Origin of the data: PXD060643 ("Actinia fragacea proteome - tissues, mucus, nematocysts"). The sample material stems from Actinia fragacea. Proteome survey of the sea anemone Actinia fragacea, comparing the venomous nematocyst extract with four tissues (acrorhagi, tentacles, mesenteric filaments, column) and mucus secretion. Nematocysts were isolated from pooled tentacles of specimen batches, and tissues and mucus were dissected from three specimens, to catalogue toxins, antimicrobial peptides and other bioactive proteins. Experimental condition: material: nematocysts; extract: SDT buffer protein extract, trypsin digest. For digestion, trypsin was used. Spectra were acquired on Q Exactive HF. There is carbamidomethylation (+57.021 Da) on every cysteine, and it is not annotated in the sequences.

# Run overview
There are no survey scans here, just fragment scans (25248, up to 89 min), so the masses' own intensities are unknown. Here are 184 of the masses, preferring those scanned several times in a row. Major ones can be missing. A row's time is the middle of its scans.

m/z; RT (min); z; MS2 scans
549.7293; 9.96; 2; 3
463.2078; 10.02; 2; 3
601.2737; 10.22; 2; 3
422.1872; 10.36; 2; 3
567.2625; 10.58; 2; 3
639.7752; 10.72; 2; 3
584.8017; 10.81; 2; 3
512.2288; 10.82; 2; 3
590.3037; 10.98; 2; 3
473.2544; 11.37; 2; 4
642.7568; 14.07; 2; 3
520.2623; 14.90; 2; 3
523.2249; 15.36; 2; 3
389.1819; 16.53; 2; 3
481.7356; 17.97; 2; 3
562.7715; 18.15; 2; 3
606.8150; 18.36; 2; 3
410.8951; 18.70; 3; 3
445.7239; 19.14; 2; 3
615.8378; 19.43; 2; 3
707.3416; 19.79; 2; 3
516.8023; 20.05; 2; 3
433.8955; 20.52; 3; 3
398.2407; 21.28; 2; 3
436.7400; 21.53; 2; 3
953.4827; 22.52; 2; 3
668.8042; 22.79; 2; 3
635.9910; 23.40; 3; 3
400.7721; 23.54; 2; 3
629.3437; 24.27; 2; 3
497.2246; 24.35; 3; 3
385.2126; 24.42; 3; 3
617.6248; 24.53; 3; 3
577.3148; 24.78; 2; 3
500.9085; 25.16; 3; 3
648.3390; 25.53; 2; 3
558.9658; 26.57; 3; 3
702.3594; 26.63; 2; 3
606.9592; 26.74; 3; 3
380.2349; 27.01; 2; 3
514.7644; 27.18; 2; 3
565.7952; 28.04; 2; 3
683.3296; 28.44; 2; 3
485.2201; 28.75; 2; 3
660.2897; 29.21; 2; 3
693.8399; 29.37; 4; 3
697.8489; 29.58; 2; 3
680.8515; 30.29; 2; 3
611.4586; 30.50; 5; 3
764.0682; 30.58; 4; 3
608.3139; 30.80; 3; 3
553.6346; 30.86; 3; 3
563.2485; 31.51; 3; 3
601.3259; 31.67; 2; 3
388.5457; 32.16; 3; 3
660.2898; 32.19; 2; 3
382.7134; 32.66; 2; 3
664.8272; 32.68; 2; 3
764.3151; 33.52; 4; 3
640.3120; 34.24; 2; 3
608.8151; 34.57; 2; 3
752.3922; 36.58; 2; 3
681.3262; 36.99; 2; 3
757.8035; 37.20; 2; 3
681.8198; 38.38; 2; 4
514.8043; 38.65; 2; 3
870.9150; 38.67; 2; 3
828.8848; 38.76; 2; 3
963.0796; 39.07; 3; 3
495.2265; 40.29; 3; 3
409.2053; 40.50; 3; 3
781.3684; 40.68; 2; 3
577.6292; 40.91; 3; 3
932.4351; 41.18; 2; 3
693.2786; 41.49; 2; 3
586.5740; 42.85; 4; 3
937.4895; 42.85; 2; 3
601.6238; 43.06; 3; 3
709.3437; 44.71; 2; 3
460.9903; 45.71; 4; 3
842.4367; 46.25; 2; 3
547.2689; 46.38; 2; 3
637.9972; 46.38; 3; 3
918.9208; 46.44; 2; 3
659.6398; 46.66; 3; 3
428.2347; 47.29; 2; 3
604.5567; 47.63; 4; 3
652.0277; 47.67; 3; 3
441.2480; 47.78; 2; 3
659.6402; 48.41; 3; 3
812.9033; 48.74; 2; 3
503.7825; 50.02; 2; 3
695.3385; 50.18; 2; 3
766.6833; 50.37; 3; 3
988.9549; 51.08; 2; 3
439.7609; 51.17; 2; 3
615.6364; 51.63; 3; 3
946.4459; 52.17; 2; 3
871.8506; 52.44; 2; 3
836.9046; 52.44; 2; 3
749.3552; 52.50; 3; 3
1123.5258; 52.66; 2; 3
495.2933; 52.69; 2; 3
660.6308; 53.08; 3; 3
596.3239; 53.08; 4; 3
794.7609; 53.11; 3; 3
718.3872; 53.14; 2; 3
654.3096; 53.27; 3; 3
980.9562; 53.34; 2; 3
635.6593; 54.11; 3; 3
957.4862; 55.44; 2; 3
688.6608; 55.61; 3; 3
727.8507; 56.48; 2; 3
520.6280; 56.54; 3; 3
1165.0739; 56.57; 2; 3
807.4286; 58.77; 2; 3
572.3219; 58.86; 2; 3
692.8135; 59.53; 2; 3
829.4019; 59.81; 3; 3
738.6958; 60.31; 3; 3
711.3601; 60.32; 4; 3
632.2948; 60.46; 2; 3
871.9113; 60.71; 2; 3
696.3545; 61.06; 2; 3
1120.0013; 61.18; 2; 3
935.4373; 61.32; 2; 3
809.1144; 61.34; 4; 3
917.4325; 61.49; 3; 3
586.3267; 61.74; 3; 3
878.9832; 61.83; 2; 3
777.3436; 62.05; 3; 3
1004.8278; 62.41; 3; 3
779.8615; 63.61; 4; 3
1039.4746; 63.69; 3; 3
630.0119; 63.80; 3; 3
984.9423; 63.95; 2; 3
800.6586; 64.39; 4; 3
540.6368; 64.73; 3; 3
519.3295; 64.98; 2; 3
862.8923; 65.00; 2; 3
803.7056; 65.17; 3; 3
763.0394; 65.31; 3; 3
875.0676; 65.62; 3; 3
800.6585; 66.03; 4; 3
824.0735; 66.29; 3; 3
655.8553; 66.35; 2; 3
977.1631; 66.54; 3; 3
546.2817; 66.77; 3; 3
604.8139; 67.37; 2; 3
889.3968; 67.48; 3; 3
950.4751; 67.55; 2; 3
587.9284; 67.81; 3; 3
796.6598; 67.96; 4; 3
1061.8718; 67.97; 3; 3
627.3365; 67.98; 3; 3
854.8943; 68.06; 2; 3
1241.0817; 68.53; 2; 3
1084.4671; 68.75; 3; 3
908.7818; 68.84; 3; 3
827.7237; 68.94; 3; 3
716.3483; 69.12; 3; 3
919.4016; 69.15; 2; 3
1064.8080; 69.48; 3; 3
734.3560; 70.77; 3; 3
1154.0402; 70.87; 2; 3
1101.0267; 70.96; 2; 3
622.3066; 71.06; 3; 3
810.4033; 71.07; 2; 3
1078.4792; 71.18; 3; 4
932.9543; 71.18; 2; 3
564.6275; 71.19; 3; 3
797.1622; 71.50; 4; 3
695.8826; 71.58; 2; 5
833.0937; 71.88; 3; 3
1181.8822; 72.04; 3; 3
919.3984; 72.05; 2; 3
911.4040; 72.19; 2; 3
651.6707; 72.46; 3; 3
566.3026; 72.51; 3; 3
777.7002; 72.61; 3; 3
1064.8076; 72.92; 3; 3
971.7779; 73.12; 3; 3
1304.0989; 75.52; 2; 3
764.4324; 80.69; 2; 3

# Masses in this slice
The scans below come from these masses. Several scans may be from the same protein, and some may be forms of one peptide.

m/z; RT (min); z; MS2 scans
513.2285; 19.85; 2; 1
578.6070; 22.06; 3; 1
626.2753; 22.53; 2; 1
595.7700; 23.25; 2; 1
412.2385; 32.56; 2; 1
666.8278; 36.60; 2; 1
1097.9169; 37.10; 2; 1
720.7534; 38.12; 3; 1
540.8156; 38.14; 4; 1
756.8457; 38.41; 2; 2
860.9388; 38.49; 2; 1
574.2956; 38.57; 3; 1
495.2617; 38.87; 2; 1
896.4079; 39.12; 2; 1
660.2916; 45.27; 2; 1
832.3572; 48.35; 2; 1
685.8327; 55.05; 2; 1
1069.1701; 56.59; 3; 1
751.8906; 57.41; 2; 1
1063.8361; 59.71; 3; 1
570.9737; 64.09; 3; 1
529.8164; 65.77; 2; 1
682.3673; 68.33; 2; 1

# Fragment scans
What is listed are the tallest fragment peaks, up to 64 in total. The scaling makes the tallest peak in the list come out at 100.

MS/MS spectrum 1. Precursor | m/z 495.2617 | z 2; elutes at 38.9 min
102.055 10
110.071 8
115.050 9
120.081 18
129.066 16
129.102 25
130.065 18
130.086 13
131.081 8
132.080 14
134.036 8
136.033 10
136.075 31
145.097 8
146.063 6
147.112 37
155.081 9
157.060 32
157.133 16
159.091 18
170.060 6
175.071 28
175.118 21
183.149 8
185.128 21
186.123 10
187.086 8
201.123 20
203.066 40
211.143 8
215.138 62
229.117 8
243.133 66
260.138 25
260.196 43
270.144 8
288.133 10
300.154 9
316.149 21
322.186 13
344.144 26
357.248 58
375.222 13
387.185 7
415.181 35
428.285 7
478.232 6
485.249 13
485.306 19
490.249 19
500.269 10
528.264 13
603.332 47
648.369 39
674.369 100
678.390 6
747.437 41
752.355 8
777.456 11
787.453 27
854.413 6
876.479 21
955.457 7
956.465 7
Assignments: {"y1": 147.112, "y2": 260.196, "y3": 375.222, "y4": 490.249, "y5": 603.332, "y6": 674.369, "y7": 787.453, "b2": 203.066, "b3": 316.149, "b4": 387.185, "b5": 500.269, "y1-18": 129.102, "y1-17": 130.086, "a2": 175.071, "internal DIA": 300.154, "internal LDD": 344.144, "internal ALDD": 415.181}
Call: SDIALDDIK
How sure: firm
Other possibilities: none found
Protein: MAM and LDL-receptor class A domain-containing protein 2-like (LOC116297172, A0A6P8I808, Actinia tenebrosa)
Looks chimeric with: IEVYGAPLK, 2+, precursor 495.29. Ions: b2 243.133, y3 357.248, y4 428.285, y5 485.306, y6 648.369, y7 747.437, y8 876.479

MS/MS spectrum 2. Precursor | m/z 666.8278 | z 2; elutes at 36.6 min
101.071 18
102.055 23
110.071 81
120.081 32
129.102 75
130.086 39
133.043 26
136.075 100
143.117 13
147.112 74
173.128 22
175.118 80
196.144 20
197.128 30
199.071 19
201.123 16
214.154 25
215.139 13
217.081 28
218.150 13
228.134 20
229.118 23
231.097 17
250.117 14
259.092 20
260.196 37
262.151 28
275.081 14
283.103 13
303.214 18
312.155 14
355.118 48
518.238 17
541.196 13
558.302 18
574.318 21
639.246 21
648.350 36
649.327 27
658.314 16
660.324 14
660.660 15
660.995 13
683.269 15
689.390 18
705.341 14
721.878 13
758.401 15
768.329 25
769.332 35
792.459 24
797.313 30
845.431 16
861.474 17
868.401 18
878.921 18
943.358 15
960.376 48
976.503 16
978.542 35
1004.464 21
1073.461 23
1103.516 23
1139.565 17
Assignments: {"y1": 147.112, "y2": 260.196, "y7": 792.459, "y8": 978.542, "y9^2+": 558.302, "b3": 355.118, "b4": 541.196, "b6": 683.269, "b7": 797.313, "b8": 960.376, "b9": 1073.461, "y1-18": 129.102, "y1-17": 130.086, "b8-17": 943.358, "a1": 133.043, "prec-17^2+": 658.314, "immonium H": 110.071, "immonium Y": 136.075}
Call: CGHWAANYIIK
How sure: firm
Other possibilities: none found
Protein: Adenosine kinase (LOC116298541, A0A6P8IBL1, Actinia tenebrosa)

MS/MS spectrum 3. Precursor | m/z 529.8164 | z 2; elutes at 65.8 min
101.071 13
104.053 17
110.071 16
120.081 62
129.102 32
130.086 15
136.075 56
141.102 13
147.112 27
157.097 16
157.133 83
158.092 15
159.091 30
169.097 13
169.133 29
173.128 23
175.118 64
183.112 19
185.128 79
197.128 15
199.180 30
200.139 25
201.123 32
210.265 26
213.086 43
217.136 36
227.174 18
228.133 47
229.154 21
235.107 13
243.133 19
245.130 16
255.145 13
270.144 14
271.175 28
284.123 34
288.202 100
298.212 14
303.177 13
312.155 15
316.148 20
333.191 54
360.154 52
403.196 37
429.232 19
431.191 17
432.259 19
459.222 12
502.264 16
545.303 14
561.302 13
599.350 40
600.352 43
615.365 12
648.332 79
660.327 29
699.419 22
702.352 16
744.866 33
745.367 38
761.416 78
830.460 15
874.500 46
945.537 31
Assignments: {"y1": 147.112, "y2": 333.191, "y3": 432.259, "y4": 561.302, "y5": 648.332, "y6": 761.416, "y7": 874.500, "y8": 945.537, "b2": 185.128, "b3": 298.212, "y1-18": 129.102, "y1-17": 130.086, "a2": 157.133, "internal SEV": 316.148, "internal LSEV": 429.232, "immonium W": 159.091}
Call: LAILSEVWK
How sure: firm
Other possibilities: none found
Protein: VPS35 endosomal protein sorting factor-like isoform X1 (LOC116291162, A0A6P8HEJ2, Actinia tenebrosa)

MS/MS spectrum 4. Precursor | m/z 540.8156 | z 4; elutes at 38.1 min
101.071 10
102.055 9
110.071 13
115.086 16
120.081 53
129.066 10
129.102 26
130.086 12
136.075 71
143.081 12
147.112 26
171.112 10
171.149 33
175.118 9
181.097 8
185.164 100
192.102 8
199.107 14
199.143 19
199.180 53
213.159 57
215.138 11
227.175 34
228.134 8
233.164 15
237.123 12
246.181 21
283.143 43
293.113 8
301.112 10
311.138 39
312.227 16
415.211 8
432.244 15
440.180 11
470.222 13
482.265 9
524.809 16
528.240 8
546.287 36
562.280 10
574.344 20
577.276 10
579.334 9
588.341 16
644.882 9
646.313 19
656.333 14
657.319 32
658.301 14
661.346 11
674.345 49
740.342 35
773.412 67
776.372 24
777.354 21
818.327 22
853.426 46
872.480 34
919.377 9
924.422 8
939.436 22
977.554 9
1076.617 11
Assignments: {"y1": 147.112, "y2": 246.181, "y4": 432.244, "y5": 546.287, "y6": 674.345, "y7": 773.412, "y8": 872.480, "b2": 213.159, "b3": 312.227, "b11^2+": 588.341, "b12^2+": 644.882, "y1-18": 129.102, "y1-17": 130.086, "y6-18": 656.333, "y6-17": 657.319, "b11-18^2+": 579.334, "a2": 185.164, "internal NGE": 301.112, "immonium Q": 101.071, "immonium E": 102.055, "immonium H": 110.071}
Call: IVVITHGKEPTIVVQNGEVK
How sure: firm
Other possibilities: none found
Protein: Adenosine kinase (LOC116298541, A0A6P8IBL1, Actinia tenebrosa)

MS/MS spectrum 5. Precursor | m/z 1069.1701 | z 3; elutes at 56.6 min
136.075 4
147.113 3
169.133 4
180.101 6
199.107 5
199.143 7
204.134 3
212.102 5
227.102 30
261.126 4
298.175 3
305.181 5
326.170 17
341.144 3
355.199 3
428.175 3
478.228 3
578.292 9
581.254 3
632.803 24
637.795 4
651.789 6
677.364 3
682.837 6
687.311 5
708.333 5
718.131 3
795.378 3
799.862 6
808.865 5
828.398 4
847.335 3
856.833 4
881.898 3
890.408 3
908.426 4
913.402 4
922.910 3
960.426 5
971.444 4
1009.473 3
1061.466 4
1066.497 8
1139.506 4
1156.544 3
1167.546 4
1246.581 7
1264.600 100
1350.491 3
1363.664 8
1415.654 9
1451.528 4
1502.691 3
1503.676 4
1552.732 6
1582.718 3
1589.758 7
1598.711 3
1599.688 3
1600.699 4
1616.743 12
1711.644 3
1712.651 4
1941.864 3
Assignments: {"y1": 147.113, "y2": 204.134, "y3": 305.181, "y5": 578.292, "y6": 677.364, "y8": 908.426, "y9": 1009.473, "y10": 1066.497, "y11": 1167.546, "y12": 1264.600, "y12^2+": 632.803, "y13": 1363.664, "y15": 1589.758, "y15^2+": 795.378, "b2": 261.126, "b10": 1139.506, "b11^2+": 651.789, "b12": 1415.654, "b12^2+": 708.333, "b13": 1502.691, "b14": 1616.743, "b14^2+": 808.865, "b17": 1941.864, "b17^2+": 971.444, "y8-18": 890.408, "y12-18": 1246.581, "b3-64": 326.170, "b14-64": 1552.732, "b14-18": 1598.711, "b14-17": 1599.688, "b14-18^2+": 799.862, "b16-17^2+": 913.402, "internal PT": 199.107, "internal NP": 212.102, "internal PE": 227.102, "internal VPT": 298.175, "internal NPE": 341.144, "internal VPTG": 355.199, "internal SNPE": 428.175, "internal NYLS": 478.228, "immonium Y": 136.075, "b14-17 isotope": 1600.699}
Call: IM[Oxidation]EDANVHVNYLSNPEVPTGTCAVCITGK
How sure: firm
Other possibilities: none found
Protein: Adenosine kinase (LOC116298541, A0A6P8IBL1, Actinia tenebrosa)

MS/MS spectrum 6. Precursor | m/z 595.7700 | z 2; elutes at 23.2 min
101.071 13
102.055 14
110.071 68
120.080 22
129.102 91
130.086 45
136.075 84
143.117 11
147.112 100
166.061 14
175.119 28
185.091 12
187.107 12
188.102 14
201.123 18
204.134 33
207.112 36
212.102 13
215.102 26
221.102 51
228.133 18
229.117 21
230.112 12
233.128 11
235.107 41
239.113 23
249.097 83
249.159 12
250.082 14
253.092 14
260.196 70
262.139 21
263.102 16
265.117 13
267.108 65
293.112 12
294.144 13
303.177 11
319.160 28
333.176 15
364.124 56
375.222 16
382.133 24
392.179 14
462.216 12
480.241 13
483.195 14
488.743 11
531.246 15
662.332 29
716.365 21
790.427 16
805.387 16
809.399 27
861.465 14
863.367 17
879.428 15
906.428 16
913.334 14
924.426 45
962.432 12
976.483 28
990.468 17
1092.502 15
Assignments: {"y1": 147.112, "y2": 260.196, "y3": 375.222, "y6": 662.332, "y7": 809.399, "y8": 924.426, "y9^2+": 531.246, "b2": 267.108, "b3": 382.133, "y1-18": 129.102, "y1-17": 130.086, "b2-18": 249.097, "b3-18": 364.124, "b8-18": 913.334, "a1": 102.055, "a2": 239.113, "internal DL-28": 201.123, "internal DL": 229.117, "internal DF-28": 235.107, "internal HD": 253.092, "internal DF": 263.102, "immonium H": 110.071, "immonium F": 120.080}
Call: EHDFGTEDLK
How sure: firm
Other possibilities: none found
Protein: Adenosine kinase (LOC116298541, A0A6P8IBL1, Actinia tenebrosa)

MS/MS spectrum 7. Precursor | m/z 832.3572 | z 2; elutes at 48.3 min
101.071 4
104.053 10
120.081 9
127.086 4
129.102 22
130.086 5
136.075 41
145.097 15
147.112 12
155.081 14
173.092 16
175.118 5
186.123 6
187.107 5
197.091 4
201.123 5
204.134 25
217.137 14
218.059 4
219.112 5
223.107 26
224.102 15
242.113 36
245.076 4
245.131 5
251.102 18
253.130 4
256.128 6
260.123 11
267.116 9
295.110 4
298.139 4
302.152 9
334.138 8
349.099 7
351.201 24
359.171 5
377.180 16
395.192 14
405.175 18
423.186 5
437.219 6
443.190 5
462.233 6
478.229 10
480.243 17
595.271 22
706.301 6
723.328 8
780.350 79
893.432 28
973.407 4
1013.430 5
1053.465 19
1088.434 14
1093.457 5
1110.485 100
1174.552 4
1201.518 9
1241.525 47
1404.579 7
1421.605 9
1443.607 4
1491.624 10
Assignments: {"y1": 147.112, "y2": 204.134, "y3": 351.201, "y4": 480.243, "y5": 595.271, "y6": 723.328, "y7": 780.350, "y8": 893.432, "y9": 1053.465, "y10": 1110.485, "y11": 1241.525, "y12": 1404.579, "y13": 1491.624, "b2": 173.092, "b3": 260.123, "b4": 423.186, "y1-18": 129.102, "y1-17": 130.086, "y2-18": 186.123, "y2-17": 187.107, "y4-18": 462.233, "y6-17": 706.301, "y10-17": 1093.457, "b2-18": 155.081, "b3-18": 242.113, "b4-18": 405.175, "a2": 145.097, "a4": 395.192, "internal GC": 218.059, "internal SY-28": 223.107, "internal DE": 245.076, "internal SY": 251.102, "internal YM-28": 267.116, "internal YM": 295.110, "internal EFG": 334.138, "internal MGC": 349.099, "immonium Q": 101.071, "immonium M": 104.053, "immonium F": 120.081, "immonium Y": 136.075}
Call: ATSYMGCIGQDEFGK
How sure: firm
Other possibilities: none found
Protein: Adenosine kinase (LOC116298541, A0A6P8IBL1, Actinia tenebrosa)

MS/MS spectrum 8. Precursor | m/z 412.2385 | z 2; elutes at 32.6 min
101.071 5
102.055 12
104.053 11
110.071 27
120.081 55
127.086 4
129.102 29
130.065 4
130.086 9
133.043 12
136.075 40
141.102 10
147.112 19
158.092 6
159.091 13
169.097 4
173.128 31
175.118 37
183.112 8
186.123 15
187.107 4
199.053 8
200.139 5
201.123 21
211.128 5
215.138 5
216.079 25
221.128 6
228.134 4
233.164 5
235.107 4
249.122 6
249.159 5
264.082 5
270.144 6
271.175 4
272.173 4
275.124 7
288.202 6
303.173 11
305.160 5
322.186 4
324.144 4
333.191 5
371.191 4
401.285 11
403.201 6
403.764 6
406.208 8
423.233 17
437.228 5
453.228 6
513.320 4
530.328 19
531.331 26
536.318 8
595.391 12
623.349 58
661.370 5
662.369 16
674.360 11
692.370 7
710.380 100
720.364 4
Assignments: {"y1": 175.118, "y2": 322.186, "y3": 423.233, "y4": 536.318, "y5": 623.349, "y6": 710.380, "b2": 201.123, "y1-17": 158.092, "y2-17": 305.160, "y3-17": 406.208, "y5-18^2+": 303.173, "y6-18": 692.370, "b2-18": 183.112, "b3-18": 270.144, "a2": 173.128, "internal IT": 215.138, "internal TF-28": 221.128, "internal TF": 249.122, "immonium F": 120.081}
Call: ISSITFR
How sure: firm
Other possibilities: none found
Protein: MAM and LDL-receptor class A domain-containing protein 2-like (LOC116297172, A0A6P8I808, Actinia tenebrosa)

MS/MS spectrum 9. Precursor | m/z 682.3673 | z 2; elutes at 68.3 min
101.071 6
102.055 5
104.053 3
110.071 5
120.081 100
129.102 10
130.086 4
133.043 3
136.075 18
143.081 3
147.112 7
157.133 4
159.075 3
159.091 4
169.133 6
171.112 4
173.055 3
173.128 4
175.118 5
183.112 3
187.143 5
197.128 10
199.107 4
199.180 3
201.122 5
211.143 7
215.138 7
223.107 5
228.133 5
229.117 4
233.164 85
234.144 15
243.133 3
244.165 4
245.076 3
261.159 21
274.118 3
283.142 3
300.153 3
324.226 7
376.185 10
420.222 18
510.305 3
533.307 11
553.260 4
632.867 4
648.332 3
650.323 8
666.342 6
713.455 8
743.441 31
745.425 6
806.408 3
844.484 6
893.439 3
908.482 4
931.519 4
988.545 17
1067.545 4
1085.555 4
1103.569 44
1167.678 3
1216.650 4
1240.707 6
Assignments: {"y1": 147.112, "y2": 234.144, "y3": 420.222, "y4": 533.307, "y6": 743.441, "y7": 844.484, "y8": 931.519, "y9": 988.545, "y10": 1103.569, "y11": 1216.650, "b2": 261.159, "b3": 376.185, "y1-18": 129.102, "y1-17": 130.086, "y10-18": 1085.555, "a2": 233.164, "internal TP-28": 171.112, "internal DG": 173.055, "internal TP": 199.107, "internal LD-28": 201.122, "internal PL": 211.143, "internal LD": 229.117, "internal WS": 274.118, "internal PLL": 324.226, "internal PLLW": 510.305, "immonium F": 120.081, "immonium W": 159.091}
Call: FLDGSTPLLWSK
How sure: firm
Other possibilities: none found
Protein: MAM and LDL-receptor class A domain-containing protein 2-like (LOC116297172, A0A6P8I808, Actinia tenebrosa)

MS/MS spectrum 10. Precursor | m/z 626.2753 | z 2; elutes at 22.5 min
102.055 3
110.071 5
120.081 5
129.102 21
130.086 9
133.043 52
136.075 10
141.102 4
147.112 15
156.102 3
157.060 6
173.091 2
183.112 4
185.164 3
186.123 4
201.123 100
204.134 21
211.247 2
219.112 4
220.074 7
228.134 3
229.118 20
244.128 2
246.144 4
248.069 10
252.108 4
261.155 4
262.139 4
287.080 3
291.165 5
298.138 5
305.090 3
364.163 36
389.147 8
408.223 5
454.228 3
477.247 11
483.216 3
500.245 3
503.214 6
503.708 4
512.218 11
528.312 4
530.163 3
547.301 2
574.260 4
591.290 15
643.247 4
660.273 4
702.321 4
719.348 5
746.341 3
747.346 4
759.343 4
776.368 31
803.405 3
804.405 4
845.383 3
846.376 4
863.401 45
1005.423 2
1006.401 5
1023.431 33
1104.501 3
Assignments: {"y1": 147.112, "y2": 204.134, "y3": 364.163, "y4": 477.247, "y5": 591.290, "y6": 719.348, "y7": 776.368, "y8": 863.401, "y9": 1023.431, "y9^2+": 512.218, "b2": 229.118, "b3": 389.147, "y1-18": 129.102, "y1-17": 130.086, "y2-18": 186.123, "y5-17": 574.260, "y6-17": 702.321, "y7-17": 759.343, "y8-18": 845.383, "y8-17": 846.376, "y9-18": 1005.423, "y9-17": 1006.401, "y9-18^2+": 503.214, "y9-17^2+": 503.708, "b6-18": 643.247, "a2": 201.123, "internal CS-28": 220.074, "internal NL": 228.134, "internal CS": 248.069, "internal CSG-18": 287.080, "internal CSG": 305.090, "immonium C(cam)": 133.043}
Call: DICSGQNLCGK
How sure: firm
Other possibilities: none found
Protein: MAM and LDL-receptor class A domain-containing protein 2-like (LOC116297172, A0A6P8I808, Actinia tenebrosa)

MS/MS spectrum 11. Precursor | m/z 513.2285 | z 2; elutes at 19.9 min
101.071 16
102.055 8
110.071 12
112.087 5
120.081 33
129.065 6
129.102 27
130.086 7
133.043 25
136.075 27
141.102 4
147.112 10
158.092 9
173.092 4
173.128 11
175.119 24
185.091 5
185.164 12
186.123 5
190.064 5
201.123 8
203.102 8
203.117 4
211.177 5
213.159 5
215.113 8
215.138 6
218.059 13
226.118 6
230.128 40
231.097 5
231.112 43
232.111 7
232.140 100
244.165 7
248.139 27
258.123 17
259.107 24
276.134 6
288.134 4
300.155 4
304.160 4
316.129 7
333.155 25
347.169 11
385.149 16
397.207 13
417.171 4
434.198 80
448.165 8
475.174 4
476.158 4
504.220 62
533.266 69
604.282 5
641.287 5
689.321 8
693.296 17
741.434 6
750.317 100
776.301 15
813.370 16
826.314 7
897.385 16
Assignments: {"y1": 175.119, "y2": 232.140, "y3": 347.169, "y4": 434.198, "y5": 533.266, "y6": 693.296, "y7": 750.317, "y8": 897.385, "b2": 276.134, "b3": 333.155, "y1-17": 158.092, "y2-17": 215.113, "y4-17": 417.171, "b2-18": 258.123, "b2-17": 259.107, "b3-17": 316.129, "b4-18": 475.174, "b4-17": 476.158, "b7-18": 776.301, "a1": 101.071, "a2": 248.139, "prec-18^2+": 504.220, "internal GC-28": 190.064, "internal GC": 218.059, "immonium R-17": 112.087, "immonium F": 120.081, "immonium C(cam)": 133.043}
Call: QFGCVSDGR
How sure: firm
Other possibilities: none found
Protein: MAM and LDL-receptor class A domain-containing protein 2-like (LOC116297172, A0A6P8I808, Actinia tenebrosa)

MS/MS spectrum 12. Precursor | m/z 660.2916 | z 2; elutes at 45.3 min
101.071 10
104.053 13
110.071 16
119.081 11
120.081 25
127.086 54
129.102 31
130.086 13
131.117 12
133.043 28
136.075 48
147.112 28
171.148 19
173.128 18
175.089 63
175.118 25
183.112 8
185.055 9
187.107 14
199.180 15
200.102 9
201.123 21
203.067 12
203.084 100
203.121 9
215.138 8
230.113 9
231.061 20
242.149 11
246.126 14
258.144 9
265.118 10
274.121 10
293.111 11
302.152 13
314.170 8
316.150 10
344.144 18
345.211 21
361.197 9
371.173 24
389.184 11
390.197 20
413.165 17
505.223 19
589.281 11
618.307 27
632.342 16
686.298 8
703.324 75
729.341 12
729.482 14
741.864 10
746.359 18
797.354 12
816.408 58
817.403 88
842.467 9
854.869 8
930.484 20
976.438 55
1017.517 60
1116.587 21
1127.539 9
Assignments: {"y1": 175.118, "y2": 361.197, "y4": 589.281, "y5": 703.324, "y6": 816.408, "y7": 976.438, "b2": 231.061, "b3": 344.144, "y5-17": 686.298, "a2": 203.067, "a3": 316.150, "immonium C(cam)": 133.043}
Call: DDLCINNNWR
How sure: firm
Other possibilities: none found
Protein: MAM and LDL-receptor class A domain-containing protein 2-like (LOC116297172, A0A6P8I808, Actinia tenebrosa)

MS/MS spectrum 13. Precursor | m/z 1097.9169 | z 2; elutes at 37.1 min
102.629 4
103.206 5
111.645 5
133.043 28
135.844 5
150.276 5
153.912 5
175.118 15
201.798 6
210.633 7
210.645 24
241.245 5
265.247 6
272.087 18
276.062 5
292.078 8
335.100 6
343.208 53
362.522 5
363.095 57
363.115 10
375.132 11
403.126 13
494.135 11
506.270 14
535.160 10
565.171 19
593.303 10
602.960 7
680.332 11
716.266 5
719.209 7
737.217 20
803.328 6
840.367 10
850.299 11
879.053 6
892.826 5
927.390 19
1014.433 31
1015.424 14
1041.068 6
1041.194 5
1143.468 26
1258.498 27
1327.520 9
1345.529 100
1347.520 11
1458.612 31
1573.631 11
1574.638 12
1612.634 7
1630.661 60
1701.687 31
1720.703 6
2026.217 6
Assignments: {"y1": 175.118, "y3": 343.208, "y4": 506.270, "y5": 593.303, "y6": 680.332, "y7": 840.367, "y8": 927.390, "y9": 1014.433, "y10": 1143.468, "y11": 1258.498, "y12": 1345.529, "y13": 1458.612, "y14": 1573.631, "y15": 1630.661, "y16": 1701.687, "b3": 363.095, "b4": 494.135, "b5": 565.171, "b7": 737.217, "b8": 850.299, "y12-18": 1327.520, "y15-18": 1612.634, "b7-18": 719.209, "a3": 335.100, "internal DC": 276.062, "internal CM": 292.078, "internal CMA": 363.115, "internal MAGD": 375.132, "immonium C(cam)": 133.043, "y14 isotope": 1574.638}
Call: SDCMAGDISDESSCSSYPAR
How sure: firm
Other possibilities: none found
Protein: MAM and LDL-receptor class A domain-containing protein 2-like (LOC116297172, A0A6P8I808, Actinia tenebrosa)

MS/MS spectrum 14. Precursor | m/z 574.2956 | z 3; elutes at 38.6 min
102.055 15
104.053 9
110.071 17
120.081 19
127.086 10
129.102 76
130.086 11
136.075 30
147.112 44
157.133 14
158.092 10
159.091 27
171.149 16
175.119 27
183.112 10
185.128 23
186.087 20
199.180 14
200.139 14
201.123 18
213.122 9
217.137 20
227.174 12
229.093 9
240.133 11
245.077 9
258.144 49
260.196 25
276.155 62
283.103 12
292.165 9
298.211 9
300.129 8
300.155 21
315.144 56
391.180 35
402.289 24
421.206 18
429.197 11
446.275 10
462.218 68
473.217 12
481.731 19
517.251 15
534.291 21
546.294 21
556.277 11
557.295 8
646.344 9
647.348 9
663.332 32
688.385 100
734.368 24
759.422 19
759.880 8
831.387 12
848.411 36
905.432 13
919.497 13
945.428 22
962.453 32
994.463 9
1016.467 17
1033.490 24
Assignments: {"y1": 147.112, "y2": 276.155, "y3": 391.180, "y4": 462.218, "y6": 688.385, "y7": 759.422, "b2": 292.165, "b3": 421.206, "b4": 534.291, "b5": 663.332, "b6": 734.368, "b7": 848.411, "b8": 962.453, "b8^2+": 481.731, "b9": 1033.490, "b9^2+": 517.251, "y1-18": 129.102, "y1-17": 130.086, "y2-18": 258.144, "y5-18": 557.295, "b7-17": 831.387, "b8-17": 945.428, "b8-17^2+": 473.217, "b9-17": 1016.467, "internal AI-28": 157.133, "internal AN-28": 158.092, "internal AI": 185.128, "internal AN": 186.087, "internal IL-28": 199.180, "internal IL": 227.174, "internal NN": 229.093, "internal DE": 245.077, "internal AIL": 298.211, "internal ANN": 300.129, "internal LAD": 300.155, "internal LADE": 429.197, "immonium E": 102.055, "immonium Y": 136.075}
Call: KYELEANNAILADEK
How sure: firm
Other possibilities: none found
Protein: Adenosine kinase (LOC116298541, A0A6P8IBL1, Actinia tenebrosa)

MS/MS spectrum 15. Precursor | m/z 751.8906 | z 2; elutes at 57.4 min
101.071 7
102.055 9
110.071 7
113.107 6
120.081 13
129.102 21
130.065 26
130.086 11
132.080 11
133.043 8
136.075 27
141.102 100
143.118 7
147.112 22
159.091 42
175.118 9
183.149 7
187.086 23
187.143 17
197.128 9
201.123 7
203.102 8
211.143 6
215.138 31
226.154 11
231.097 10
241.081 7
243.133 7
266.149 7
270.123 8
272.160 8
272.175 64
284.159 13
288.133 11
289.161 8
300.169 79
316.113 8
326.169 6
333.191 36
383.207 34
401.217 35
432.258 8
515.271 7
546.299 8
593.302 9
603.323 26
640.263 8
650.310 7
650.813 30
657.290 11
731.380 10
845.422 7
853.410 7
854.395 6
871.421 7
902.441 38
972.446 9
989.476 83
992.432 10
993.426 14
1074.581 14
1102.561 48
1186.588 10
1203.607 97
Assignments: {"y1": 147.112, "y2": 333.191, "y3": 432.258, "y4": 546.299, "y5": 603.323, "y6": 731.380, "y7": 845.422, "y8": 902.441, "y9": 989.476, "y10": 1102.561, "y11": 1203.607, "b2": 300.169, "b3": 401.217, "y1-18": 129.102, "y1-17": 130.086, "y9-17": 972.446, "y11-17": 1186.588, "y11-18^2+": 593.302, "b3-18": 383.207, "a2": 272.175, "internal TL-28": 187.143, "internal TL-18": 197.128, "internal LS": 201.123, "internal TL": 215.138, "internal WT-18": 270.123, "internal WT": 288.133, "immonium Q": 101.071, "immonium W": 159.091}
Call: IWTLSGNQGNVWK
How sure: firm
Other possibilities: none found
Protein: MAM and LDL-receptor class A domain-containing protein 2-like (LOC116297172, A0A6P8I808, Actinia tenebrosa)

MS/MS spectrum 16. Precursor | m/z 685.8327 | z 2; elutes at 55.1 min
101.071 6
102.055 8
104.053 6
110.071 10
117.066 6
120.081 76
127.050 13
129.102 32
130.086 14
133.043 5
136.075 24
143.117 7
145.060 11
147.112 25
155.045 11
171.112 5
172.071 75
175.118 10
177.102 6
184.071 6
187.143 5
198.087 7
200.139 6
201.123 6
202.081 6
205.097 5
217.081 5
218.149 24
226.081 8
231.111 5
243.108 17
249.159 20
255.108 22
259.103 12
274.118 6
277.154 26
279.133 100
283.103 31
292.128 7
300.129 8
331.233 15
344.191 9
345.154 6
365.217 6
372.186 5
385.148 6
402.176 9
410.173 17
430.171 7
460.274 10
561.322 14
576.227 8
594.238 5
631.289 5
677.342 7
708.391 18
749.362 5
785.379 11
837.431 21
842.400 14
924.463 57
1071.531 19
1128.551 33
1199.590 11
Assignments: {"y1": 147.112, "y2": 218.149, "y3": 331.233, "y4": 460.274, "y5": 561.322, "y6": 708.391, "y7": 837.431, "y8": 924.463, "y9": 1071.531, "y10": 1128.551, "y11": 1199.590, "b2": 172.071, "b3": 243.108, "b4": 300.129, "y1-18": 129.102, "y1-17": 130.086, "y2-18": 200.139, "y2-17": 201.123, "b2-17": 155.045, "b3-17": 226.081, "b4-17": 283.103, "b5-17": 430.171, "internal GF-28": 177.102, "internal GF": 205.097, "internal SE": 217.081, "internal GFS-18": 274.118, "internal GFS": 292.128, "immonium E": 102.055, "immonium F": 120.081}
Call: GNAGFSEFTELAK
How sure: firm
Other possibilities: none found
Protein: VPS35 endosomal protein sorting factor-like isoform X1 (LOC116291162, A0A6P8HEJ2, Actinia tenebrosa)

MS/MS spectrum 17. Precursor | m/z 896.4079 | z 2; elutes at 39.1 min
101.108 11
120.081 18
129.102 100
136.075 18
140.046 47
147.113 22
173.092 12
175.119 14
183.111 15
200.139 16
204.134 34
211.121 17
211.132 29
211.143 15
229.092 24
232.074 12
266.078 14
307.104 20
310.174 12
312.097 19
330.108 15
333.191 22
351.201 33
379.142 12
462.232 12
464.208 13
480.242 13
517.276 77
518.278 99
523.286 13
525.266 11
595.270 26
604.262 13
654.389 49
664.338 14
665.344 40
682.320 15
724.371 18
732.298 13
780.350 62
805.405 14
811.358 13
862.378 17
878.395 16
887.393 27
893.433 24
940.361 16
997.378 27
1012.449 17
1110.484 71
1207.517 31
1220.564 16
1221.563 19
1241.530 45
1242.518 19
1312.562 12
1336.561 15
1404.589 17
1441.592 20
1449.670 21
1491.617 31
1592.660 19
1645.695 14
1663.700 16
Compared with scan 7, the neutral mass is about 128.10 Da heavier. The peaks in common include scan 7's y4, y5, y7, y8, y10, y11, y12 and y13.
Assignments: {"y1": 147.113, "y2": 204.134, "y3": 351.201, "y4": 480.242, "y5": 595.270, "y7": 780.350, "y8": 893.433, "y10": 1110.484, "y11": 1241.530, "y12": 1404.589, "y13": 1491.617, "y14": 1592.660, "y15": 1663.700, "b2": 200.139, "b6": 682.320, "b9": 1012.449, "b12": 1312.562, "b13": 1441.592, "b15": 1645.695, "y1-18": 129.102, "y3-18": 333.191, "y4-18": 462.232, "b2-17": 183.111, "a1": 101.108, "prec-18^2+": 887.393, "immonium F": 120.081, "immonium Y": 136.075}
Call: KATSYMGCIGQDEFGK
How sure: firm
Other possibilities: none found
Protein: Adenosine kinase (LOC116298541, A0A6P8IBL1, Actinia tenebrosa)

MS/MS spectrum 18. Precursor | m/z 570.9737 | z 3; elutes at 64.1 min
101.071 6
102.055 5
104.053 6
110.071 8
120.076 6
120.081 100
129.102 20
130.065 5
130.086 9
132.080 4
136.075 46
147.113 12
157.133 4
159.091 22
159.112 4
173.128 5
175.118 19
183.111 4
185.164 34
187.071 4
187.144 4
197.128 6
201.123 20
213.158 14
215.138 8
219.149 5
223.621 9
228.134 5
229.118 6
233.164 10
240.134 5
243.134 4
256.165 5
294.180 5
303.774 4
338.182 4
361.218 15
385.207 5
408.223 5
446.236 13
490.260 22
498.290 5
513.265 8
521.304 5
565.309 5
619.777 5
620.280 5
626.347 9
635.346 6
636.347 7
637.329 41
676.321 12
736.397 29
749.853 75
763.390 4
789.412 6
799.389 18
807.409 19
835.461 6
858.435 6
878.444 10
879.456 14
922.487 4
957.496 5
Assignments: {"y1": 175.118, "y3": 361.218, "y4": 490.260, "y5": 637.329, "y6": 736.397, "y7": 835.461, "y8": 922.487, "b5": 498.290, "b6": 626.347, "b7": 789.412, "b8-18": 858.435, "b9-18": 957.496, "internal PSTV": 385.207, "internal PSTVQ": 513.265, "immonium Q": 101.071, "immonium E": 102.055, "immonium F": 120.081, "immonium Y": 136.075}
Call: IPSTVQYSVVFESVR
How sure: firm
Other possibilities: none found
Protein: MAM and LDL-receptor class A domain-containing protein 2-like (LOC116297172, A0A6P8I808, Actinia tenebrosa)

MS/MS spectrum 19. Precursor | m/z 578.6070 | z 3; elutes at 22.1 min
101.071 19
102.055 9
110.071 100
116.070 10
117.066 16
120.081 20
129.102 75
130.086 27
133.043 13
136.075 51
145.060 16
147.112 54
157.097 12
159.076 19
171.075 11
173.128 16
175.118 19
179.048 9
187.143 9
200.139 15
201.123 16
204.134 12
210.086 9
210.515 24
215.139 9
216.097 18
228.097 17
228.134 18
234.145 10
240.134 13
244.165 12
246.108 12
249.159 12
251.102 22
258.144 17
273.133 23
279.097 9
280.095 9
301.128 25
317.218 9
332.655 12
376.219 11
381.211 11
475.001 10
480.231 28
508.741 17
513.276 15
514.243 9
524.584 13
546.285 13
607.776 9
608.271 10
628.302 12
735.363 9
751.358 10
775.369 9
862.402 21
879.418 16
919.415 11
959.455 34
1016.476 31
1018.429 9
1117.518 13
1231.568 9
Assignments: {"y1": 147.112, "y3": 376.219, "y4": 513.276, "y5": 628.302, "y7": 862.402, "y8^2+": 480.231, "y9": 1016.476, "y9^2+": 508.741, "y10": 1117.518, "y11": 1231.568, "b2": 145.060, "b3": 246.108, "y1-18": 129.102, "y1-17": 130.086, "y2-17": 258.144, "y11-17^2+": 607.776, "b3-18": 228.097, "a2": 117.066, "internal TG": 159.076, "internal SL-28": 173.128, "internal LN-28": 200.139, "internal SL": 201.123, "internal NT": 216.097, "internal LN": 228.134, "immonium Q": 101.071, "immonium H": 110.071, "immonium F": 120.081}
Call: GSTGSLNTGPSFDHTQK
How sure: firm
Other possibilities: none found
Protein: MAM and LDL-receptor class A domain-containing protein 2-like (LOC116297172, A0A6P8I808, Actinia tenebrosa)

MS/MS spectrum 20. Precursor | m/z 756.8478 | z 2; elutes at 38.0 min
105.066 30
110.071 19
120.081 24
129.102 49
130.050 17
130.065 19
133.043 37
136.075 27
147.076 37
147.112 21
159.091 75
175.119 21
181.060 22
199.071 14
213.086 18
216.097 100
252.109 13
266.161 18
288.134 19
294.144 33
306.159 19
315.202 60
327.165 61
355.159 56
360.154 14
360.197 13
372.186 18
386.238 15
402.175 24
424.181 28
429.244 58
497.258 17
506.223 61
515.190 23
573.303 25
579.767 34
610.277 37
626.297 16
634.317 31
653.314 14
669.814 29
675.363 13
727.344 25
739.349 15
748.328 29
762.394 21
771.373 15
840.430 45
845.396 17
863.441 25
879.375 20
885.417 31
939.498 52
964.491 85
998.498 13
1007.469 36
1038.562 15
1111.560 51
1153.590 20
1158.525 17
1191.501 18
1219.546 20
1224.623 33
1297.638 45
Assignments: {"y1": 147.076, "y2": 294.144, "y4": 506.223, "y5": 634.317, "y6": 771.373, "y7": 885.417, "y8": 998.498, "y9": 1158.525, "y9^2+": 579.767, "b2": 199.071, "b4": 355.159, "b5": 515.190, "b8": 879.375, "b9": 1007.469, "b11": 1219.546, "b11^2+": 610.277, "y1-17": 130.050, "b2-18": 181.060, "a4": 327.165, "prec-17^2+": 748.328, "internal PDF": 360.154, "immonium H": 110.071, "immonium F": 120.081, "immonium C(cam)": 133.043}
Call: [Gln->pyro-Glu]-QSGVCLNHKPDFQ
How sure: firm
Other possibilities: none found
Protein: Adenosine kinase (LOC116298541, A0A6P8IBL1, Actinia tenebrosa)

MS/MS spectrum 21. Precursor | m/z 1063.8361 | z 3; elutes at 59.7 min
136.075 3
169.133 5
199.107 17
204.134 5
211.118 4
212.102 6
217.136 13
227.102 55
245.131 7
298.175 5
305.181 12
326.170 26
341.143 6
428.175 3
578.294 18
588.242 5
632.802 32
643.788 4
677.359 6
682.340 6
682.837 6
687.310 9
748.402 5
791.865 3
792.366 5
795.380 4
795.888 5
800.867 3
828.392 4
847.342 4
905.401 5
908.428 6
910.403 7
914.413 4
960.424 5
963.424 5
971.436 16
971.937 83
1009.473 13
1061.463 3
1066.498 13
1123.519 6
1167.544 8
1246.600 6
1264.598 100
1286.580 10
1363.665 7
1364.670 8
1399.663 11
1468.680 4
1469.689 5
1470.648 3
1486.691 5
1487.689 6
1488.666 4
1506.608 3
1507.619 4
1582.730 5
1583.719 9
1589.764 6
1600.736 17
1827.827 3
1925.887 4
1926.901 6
Against scan 5, the neutral mass is about 16.00 Da lighter. Shared peaks include scan 5's y8, y10, y11, y12, y12^2+, y13, y15 and y15^2+. Shifted by that mass, divided by the ion's charge: that scan's b2 to 245.131, b10 to 1123.519, b11^2+ to 643.788, b12 to 1399.663, b13 to 1486.691.
Assignments: {"y2": 204.134, "y3": 305.181, "y5": 578.294, "y6": 677.359, "y7": 748.402, "y8": 908.428, "y10": 1066.498, "y11": 1167.544, "y12": 1264.598, "y12^2+": 632.802, "y13": 1363.665, "y13^2+": 682.340, "y15": 1589.764, "y15^2+": 795.380, "b2": 245.131, "b8": 910.403, "b9": 1009.473, "b10": 1123.519, "b11": 1286.580, "b11^2+": 643.788, "b12": 1399.663, "b13": 1486.691, "b14": 1600.736, "b14^2+": 800.867, "b17": 1925.887, "b13-18": 1468.680, "b14-18": 1582.730, "b14-17": 1583.719, "b14-18^2+": 791.865, "b14-17^2+": 792.366, "b16-17^2+": 905.401, "a2": 217.136, "internal PT": 199.107, "internal NP": 212.102, "internal PE": 227.102, "internal VPT": 298.175, "internal PEV": 326.170, "internal NPE": 341.143, "internal SNPE": 428.175, "internal PTGTCA": 588.242, "immonium Y": 136.075, "y13^2+ isotope": 682.837, "y15^2+ isotope": 795.888, "y13 isotope": 1364.670, "b13-18 isotope": 1469.689, "b13 isotope": 1487.689, "b17 isotope": 1926.901}
Call: IMEDANVHVNYLSNPEVPTGTCAVCITGK
How sure: firm
Other possibilities: none found
Protein: Adenosine kinase (LOC116298541, A0A6P8IBL1, Actinia tenebrosa)

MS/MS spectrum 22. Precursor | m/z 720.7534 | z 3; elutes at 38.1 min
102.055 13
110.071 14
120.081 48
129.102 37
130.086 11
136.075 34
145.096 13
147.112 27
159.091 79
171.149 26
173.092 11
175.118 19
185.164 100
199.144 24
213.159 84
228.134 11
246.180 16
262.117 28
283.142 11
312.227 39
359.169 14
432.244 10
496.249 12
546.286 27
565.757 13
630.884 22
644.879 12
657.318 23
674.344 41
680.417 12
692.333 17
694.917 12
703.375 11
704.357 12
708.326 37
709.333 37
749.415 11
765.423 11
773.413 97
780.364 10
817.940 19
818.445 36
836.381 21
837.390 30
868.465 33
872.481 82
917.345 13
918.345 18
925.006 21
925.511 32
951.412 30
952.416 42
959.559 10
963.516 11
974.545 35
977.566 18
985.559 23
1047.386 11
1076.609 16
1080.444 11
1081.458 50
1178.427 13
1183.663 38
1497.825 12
The same neutral mass as scan 4, at another charge and at about the same time. Recurring here: scan 4's b12^2+, y1, y2, y4, y5, y6, y7 and y8.
Assignments: {"y1": 147.112, "y2": 246.180, "y4": 432.244, "y5": 546.286, "y6": 674.344, "y7": 773.413, "y8": 872.481, "y9": 985.559, "y11": 1183.663, "y14": 1497.825, "y14^2+": 749.415, "y15^2+": 817.940, "y16^2+": 868.465, "y17^2+": 925.006, "y18^2+": 974.545, "b2": 213.159, "b3": 312.227, "b9": 977.566, "b12^2+": 644.879, "y1-18": 129.102, "y1-17": 130.086, "y6-17": 657.318, "b9-18": 959.559, "a2": 185.164, "internal VV-28": 171.149, "internal VV": 199.144, "internal VQ": 228.134, "immonium E": 102.055, "immonium H": 110.071, "y15^2+ isotope": 818.445, "y17^2+ isotope": 925.511}
Call: IVVITHGKEPTIVVQNGEVK
How sure: firm
Other possibilities: none found
Protein: Adenosine kinase (LOC116298541, A0A6P8IBL1, Actinia tenebrosa)

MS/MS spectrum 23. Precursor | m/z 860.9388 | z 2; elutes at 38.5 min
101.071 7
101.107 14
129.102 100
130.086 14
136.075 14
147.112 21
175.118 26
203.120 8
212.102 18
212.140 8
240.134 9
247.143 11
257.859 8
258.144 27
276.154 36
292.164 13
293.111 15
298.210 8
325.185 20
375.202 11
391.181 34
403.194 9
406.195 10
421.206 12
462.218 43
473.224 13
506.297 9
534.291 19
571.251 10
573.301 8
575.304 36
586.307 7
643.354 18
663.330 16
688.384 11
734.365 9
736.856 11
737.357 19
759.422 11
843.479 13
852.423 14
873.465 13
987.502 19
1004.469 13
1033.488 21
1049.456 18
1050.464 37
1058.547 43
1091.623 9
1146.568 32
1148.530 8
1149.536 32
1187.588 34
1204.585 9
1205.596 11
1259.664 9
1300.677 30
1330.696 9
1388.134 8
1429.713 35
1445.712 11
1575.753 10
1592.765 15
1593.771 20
The same neutral mass as scan 14, at another charge and at about the same time. Shared peaks include that scan's b6, b9, y1, y2, y3, y4, y6 and y7.
Assignments: {"y1": 147.112, "y2": 276.154, "y3": 391.181, "y4": 462.218, "y5": 575.304, "y6": 688.384, "y7": 759.422, "y8": 873.465, "y9": 987.502, "y10": 1058.547, "y11": 1187.588, "y12": 1300.677, "y13": 1429.713, "y14": 1592.765, "b2": 292.164, "b3": 421.206, "b4": 534.291, "b5": 663.330, "b6": 734.365, "b9": 1033.488, "b10": 1146.568, "b11": 1259.664, "b12": 1330.696, "b13": 1445.712, "y1-18": 129.102, "y1-17": 130.086, "y2-18": 258.144, "y14-17": 1575.753, "b3-18": 403.194, "b8-17^2+": 473.224, "a1": 101.107, "a4": 506.297, "prec-17^2+": 852.423, "internal YE": 293.111, "internal AIL": 298.210, "internal YEL": 406.195, "immonium Y": 136.075, "y14 isotope": 1593.771}
Call: KYELEANNAILADEK
How sure: firm
Other possibilities: none found
Protein: Adenosine kinase (LOC116298541, A0A6P8IBL1, Actinia tenebrosa)

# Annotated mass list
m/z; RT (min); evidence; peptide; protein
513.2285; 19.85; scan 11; QFGCVSDGR; MAM and LDL-receptor class A domain-containing protein 2-like (A0A6P8I808)
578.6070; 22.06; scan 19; GSTGSLNTGPSFDHTQK; MAM and LDL-receptor class A domain-containing protein 2-like (A0A6P8I808)
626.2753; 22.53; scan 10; DICSGQNLCGK; MAM and LDL-receptor class A domain-containing protein 2-like (A0A6P8I808)
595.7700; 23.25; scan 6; EHDFGTEDLK; Adenosine kinase (A0A6P8IBL1)
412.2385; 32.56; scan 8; ISSITFR; MAM and LDL-receptor class A domain-containing protein 2-like (A0A6P8I808)
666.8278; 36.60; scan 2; CGHWAANYIIK; Adenosine kinase (A0A6P8IBL1)
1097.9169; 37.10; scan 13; SDCMAGDISDESSCSSYPAR; MAM and LDL-receptor class A domain-containing protein 2-like (A0A6P8I808)
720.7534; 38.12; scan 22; IVVITHGKEPTIVVQNGEVK; Adenosine kinase (A0A6P8IBL1)
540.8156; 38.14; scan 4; IVVITHGKEPTIVVQNGEVK; Adenosine kinase (A0A6P8IBL1)
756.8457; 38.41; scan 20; [Gln->pyro-Glu]-QSGVCLNHKPDFQ; Adenosine kinase (A0A6P8IBL1)
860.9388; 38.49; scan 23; KYELEANNAILADEK; Adenosine kinase (A0A6P8IBL1)
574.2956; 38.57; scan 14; KYELEANNAILADEK; Adenosine kinase (A0A6P8IBL1)
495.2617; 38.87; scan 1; SDIALDDIK; MAM and LDL-receptor class A domain-containing protein 2-like (A0A6P8I808)
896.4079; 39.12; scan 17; KATSYMGCIGQDEFGK; Adenosine kinase (A0A6P8IBL1)
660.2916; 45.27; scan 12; DDLCINNNWR; MAM and LDL-receptor class A domain-containing protein 2-like (A0A6P8I808)
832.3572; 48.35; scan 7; ATSYMGCIGQDEFGK; Adenosine kinase (A0A6P8IBL1)
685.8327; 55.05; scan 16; GNAGFSEFTELAK; VPS35 endosomal protein sorting factor-like isoform X1 (A0A6P8HEJ2)
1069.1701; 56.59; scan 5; IM[Oxidation]EDANVHVNYLSNPEVPTGTCAVCITGK; Adenosine kinase (A0A6P8IBL1)
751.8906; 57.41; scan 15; IWTLSGNQGNVWK; MAM and LDL-receptor class A domain-containing protein 2-like (A0A6P8I808)
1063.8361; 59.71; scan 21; IMEDANVHVNYLSNPEVPTGTCAVCITGK; Adenosine kinase (A0A6P8IBL1)
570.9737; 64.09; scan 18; IPSTVQYSVVFESVR; MAM and LDL-receptor class A domain-containing protein 2-like (A0A6P8I808)
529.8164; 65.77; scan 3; LAILSEVWK; VPS35 endosomal protein sorting factor-like isoform X1 (A0A6P8HEJ2)
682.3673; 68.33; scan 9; FLDGSTPLLWSK; MAM and LDL-receptor class A domain-containing protein 2-like (A0A6P8I808)

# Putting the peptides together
- Scans 1, 8, 9, 10, 11, 12, 13, 15, 18 and 19: 10 peptides of MAM and LDL-receptor class A domain-containing protein 2-like (LOC116297172, A0A6P8I808, Actinia tenebrosa). These scans cover residues 5788-5794, 6256-6268, 6756-6764, 7325-7336, 7415-7434, 8055-8064, 8225-8239, 8245-8253, 8303-8319 and 9209-9219 of its 9520 residues.
- Scans 2, 4, 5, 6, 7, 14, 17, 20, 21, 22 and 23: 8 peptides of Adenosine kinase (LOC116298541, A0A6P8IBL1, Actinia tenebrosa). These scans cover residues 38-52, 89-104, 109-137, 239-248, 267-286 and 328-351 of its 351 residues.
- Scans 3 and 16: 2 peptides of VPS35 endosomal protein sorting factor-like isoform X1 (LOC116291162, A0A6P8HEJ2, Actinia tenebrosa). These scans cover residues 494-502 and 953-965 of its 973 residues.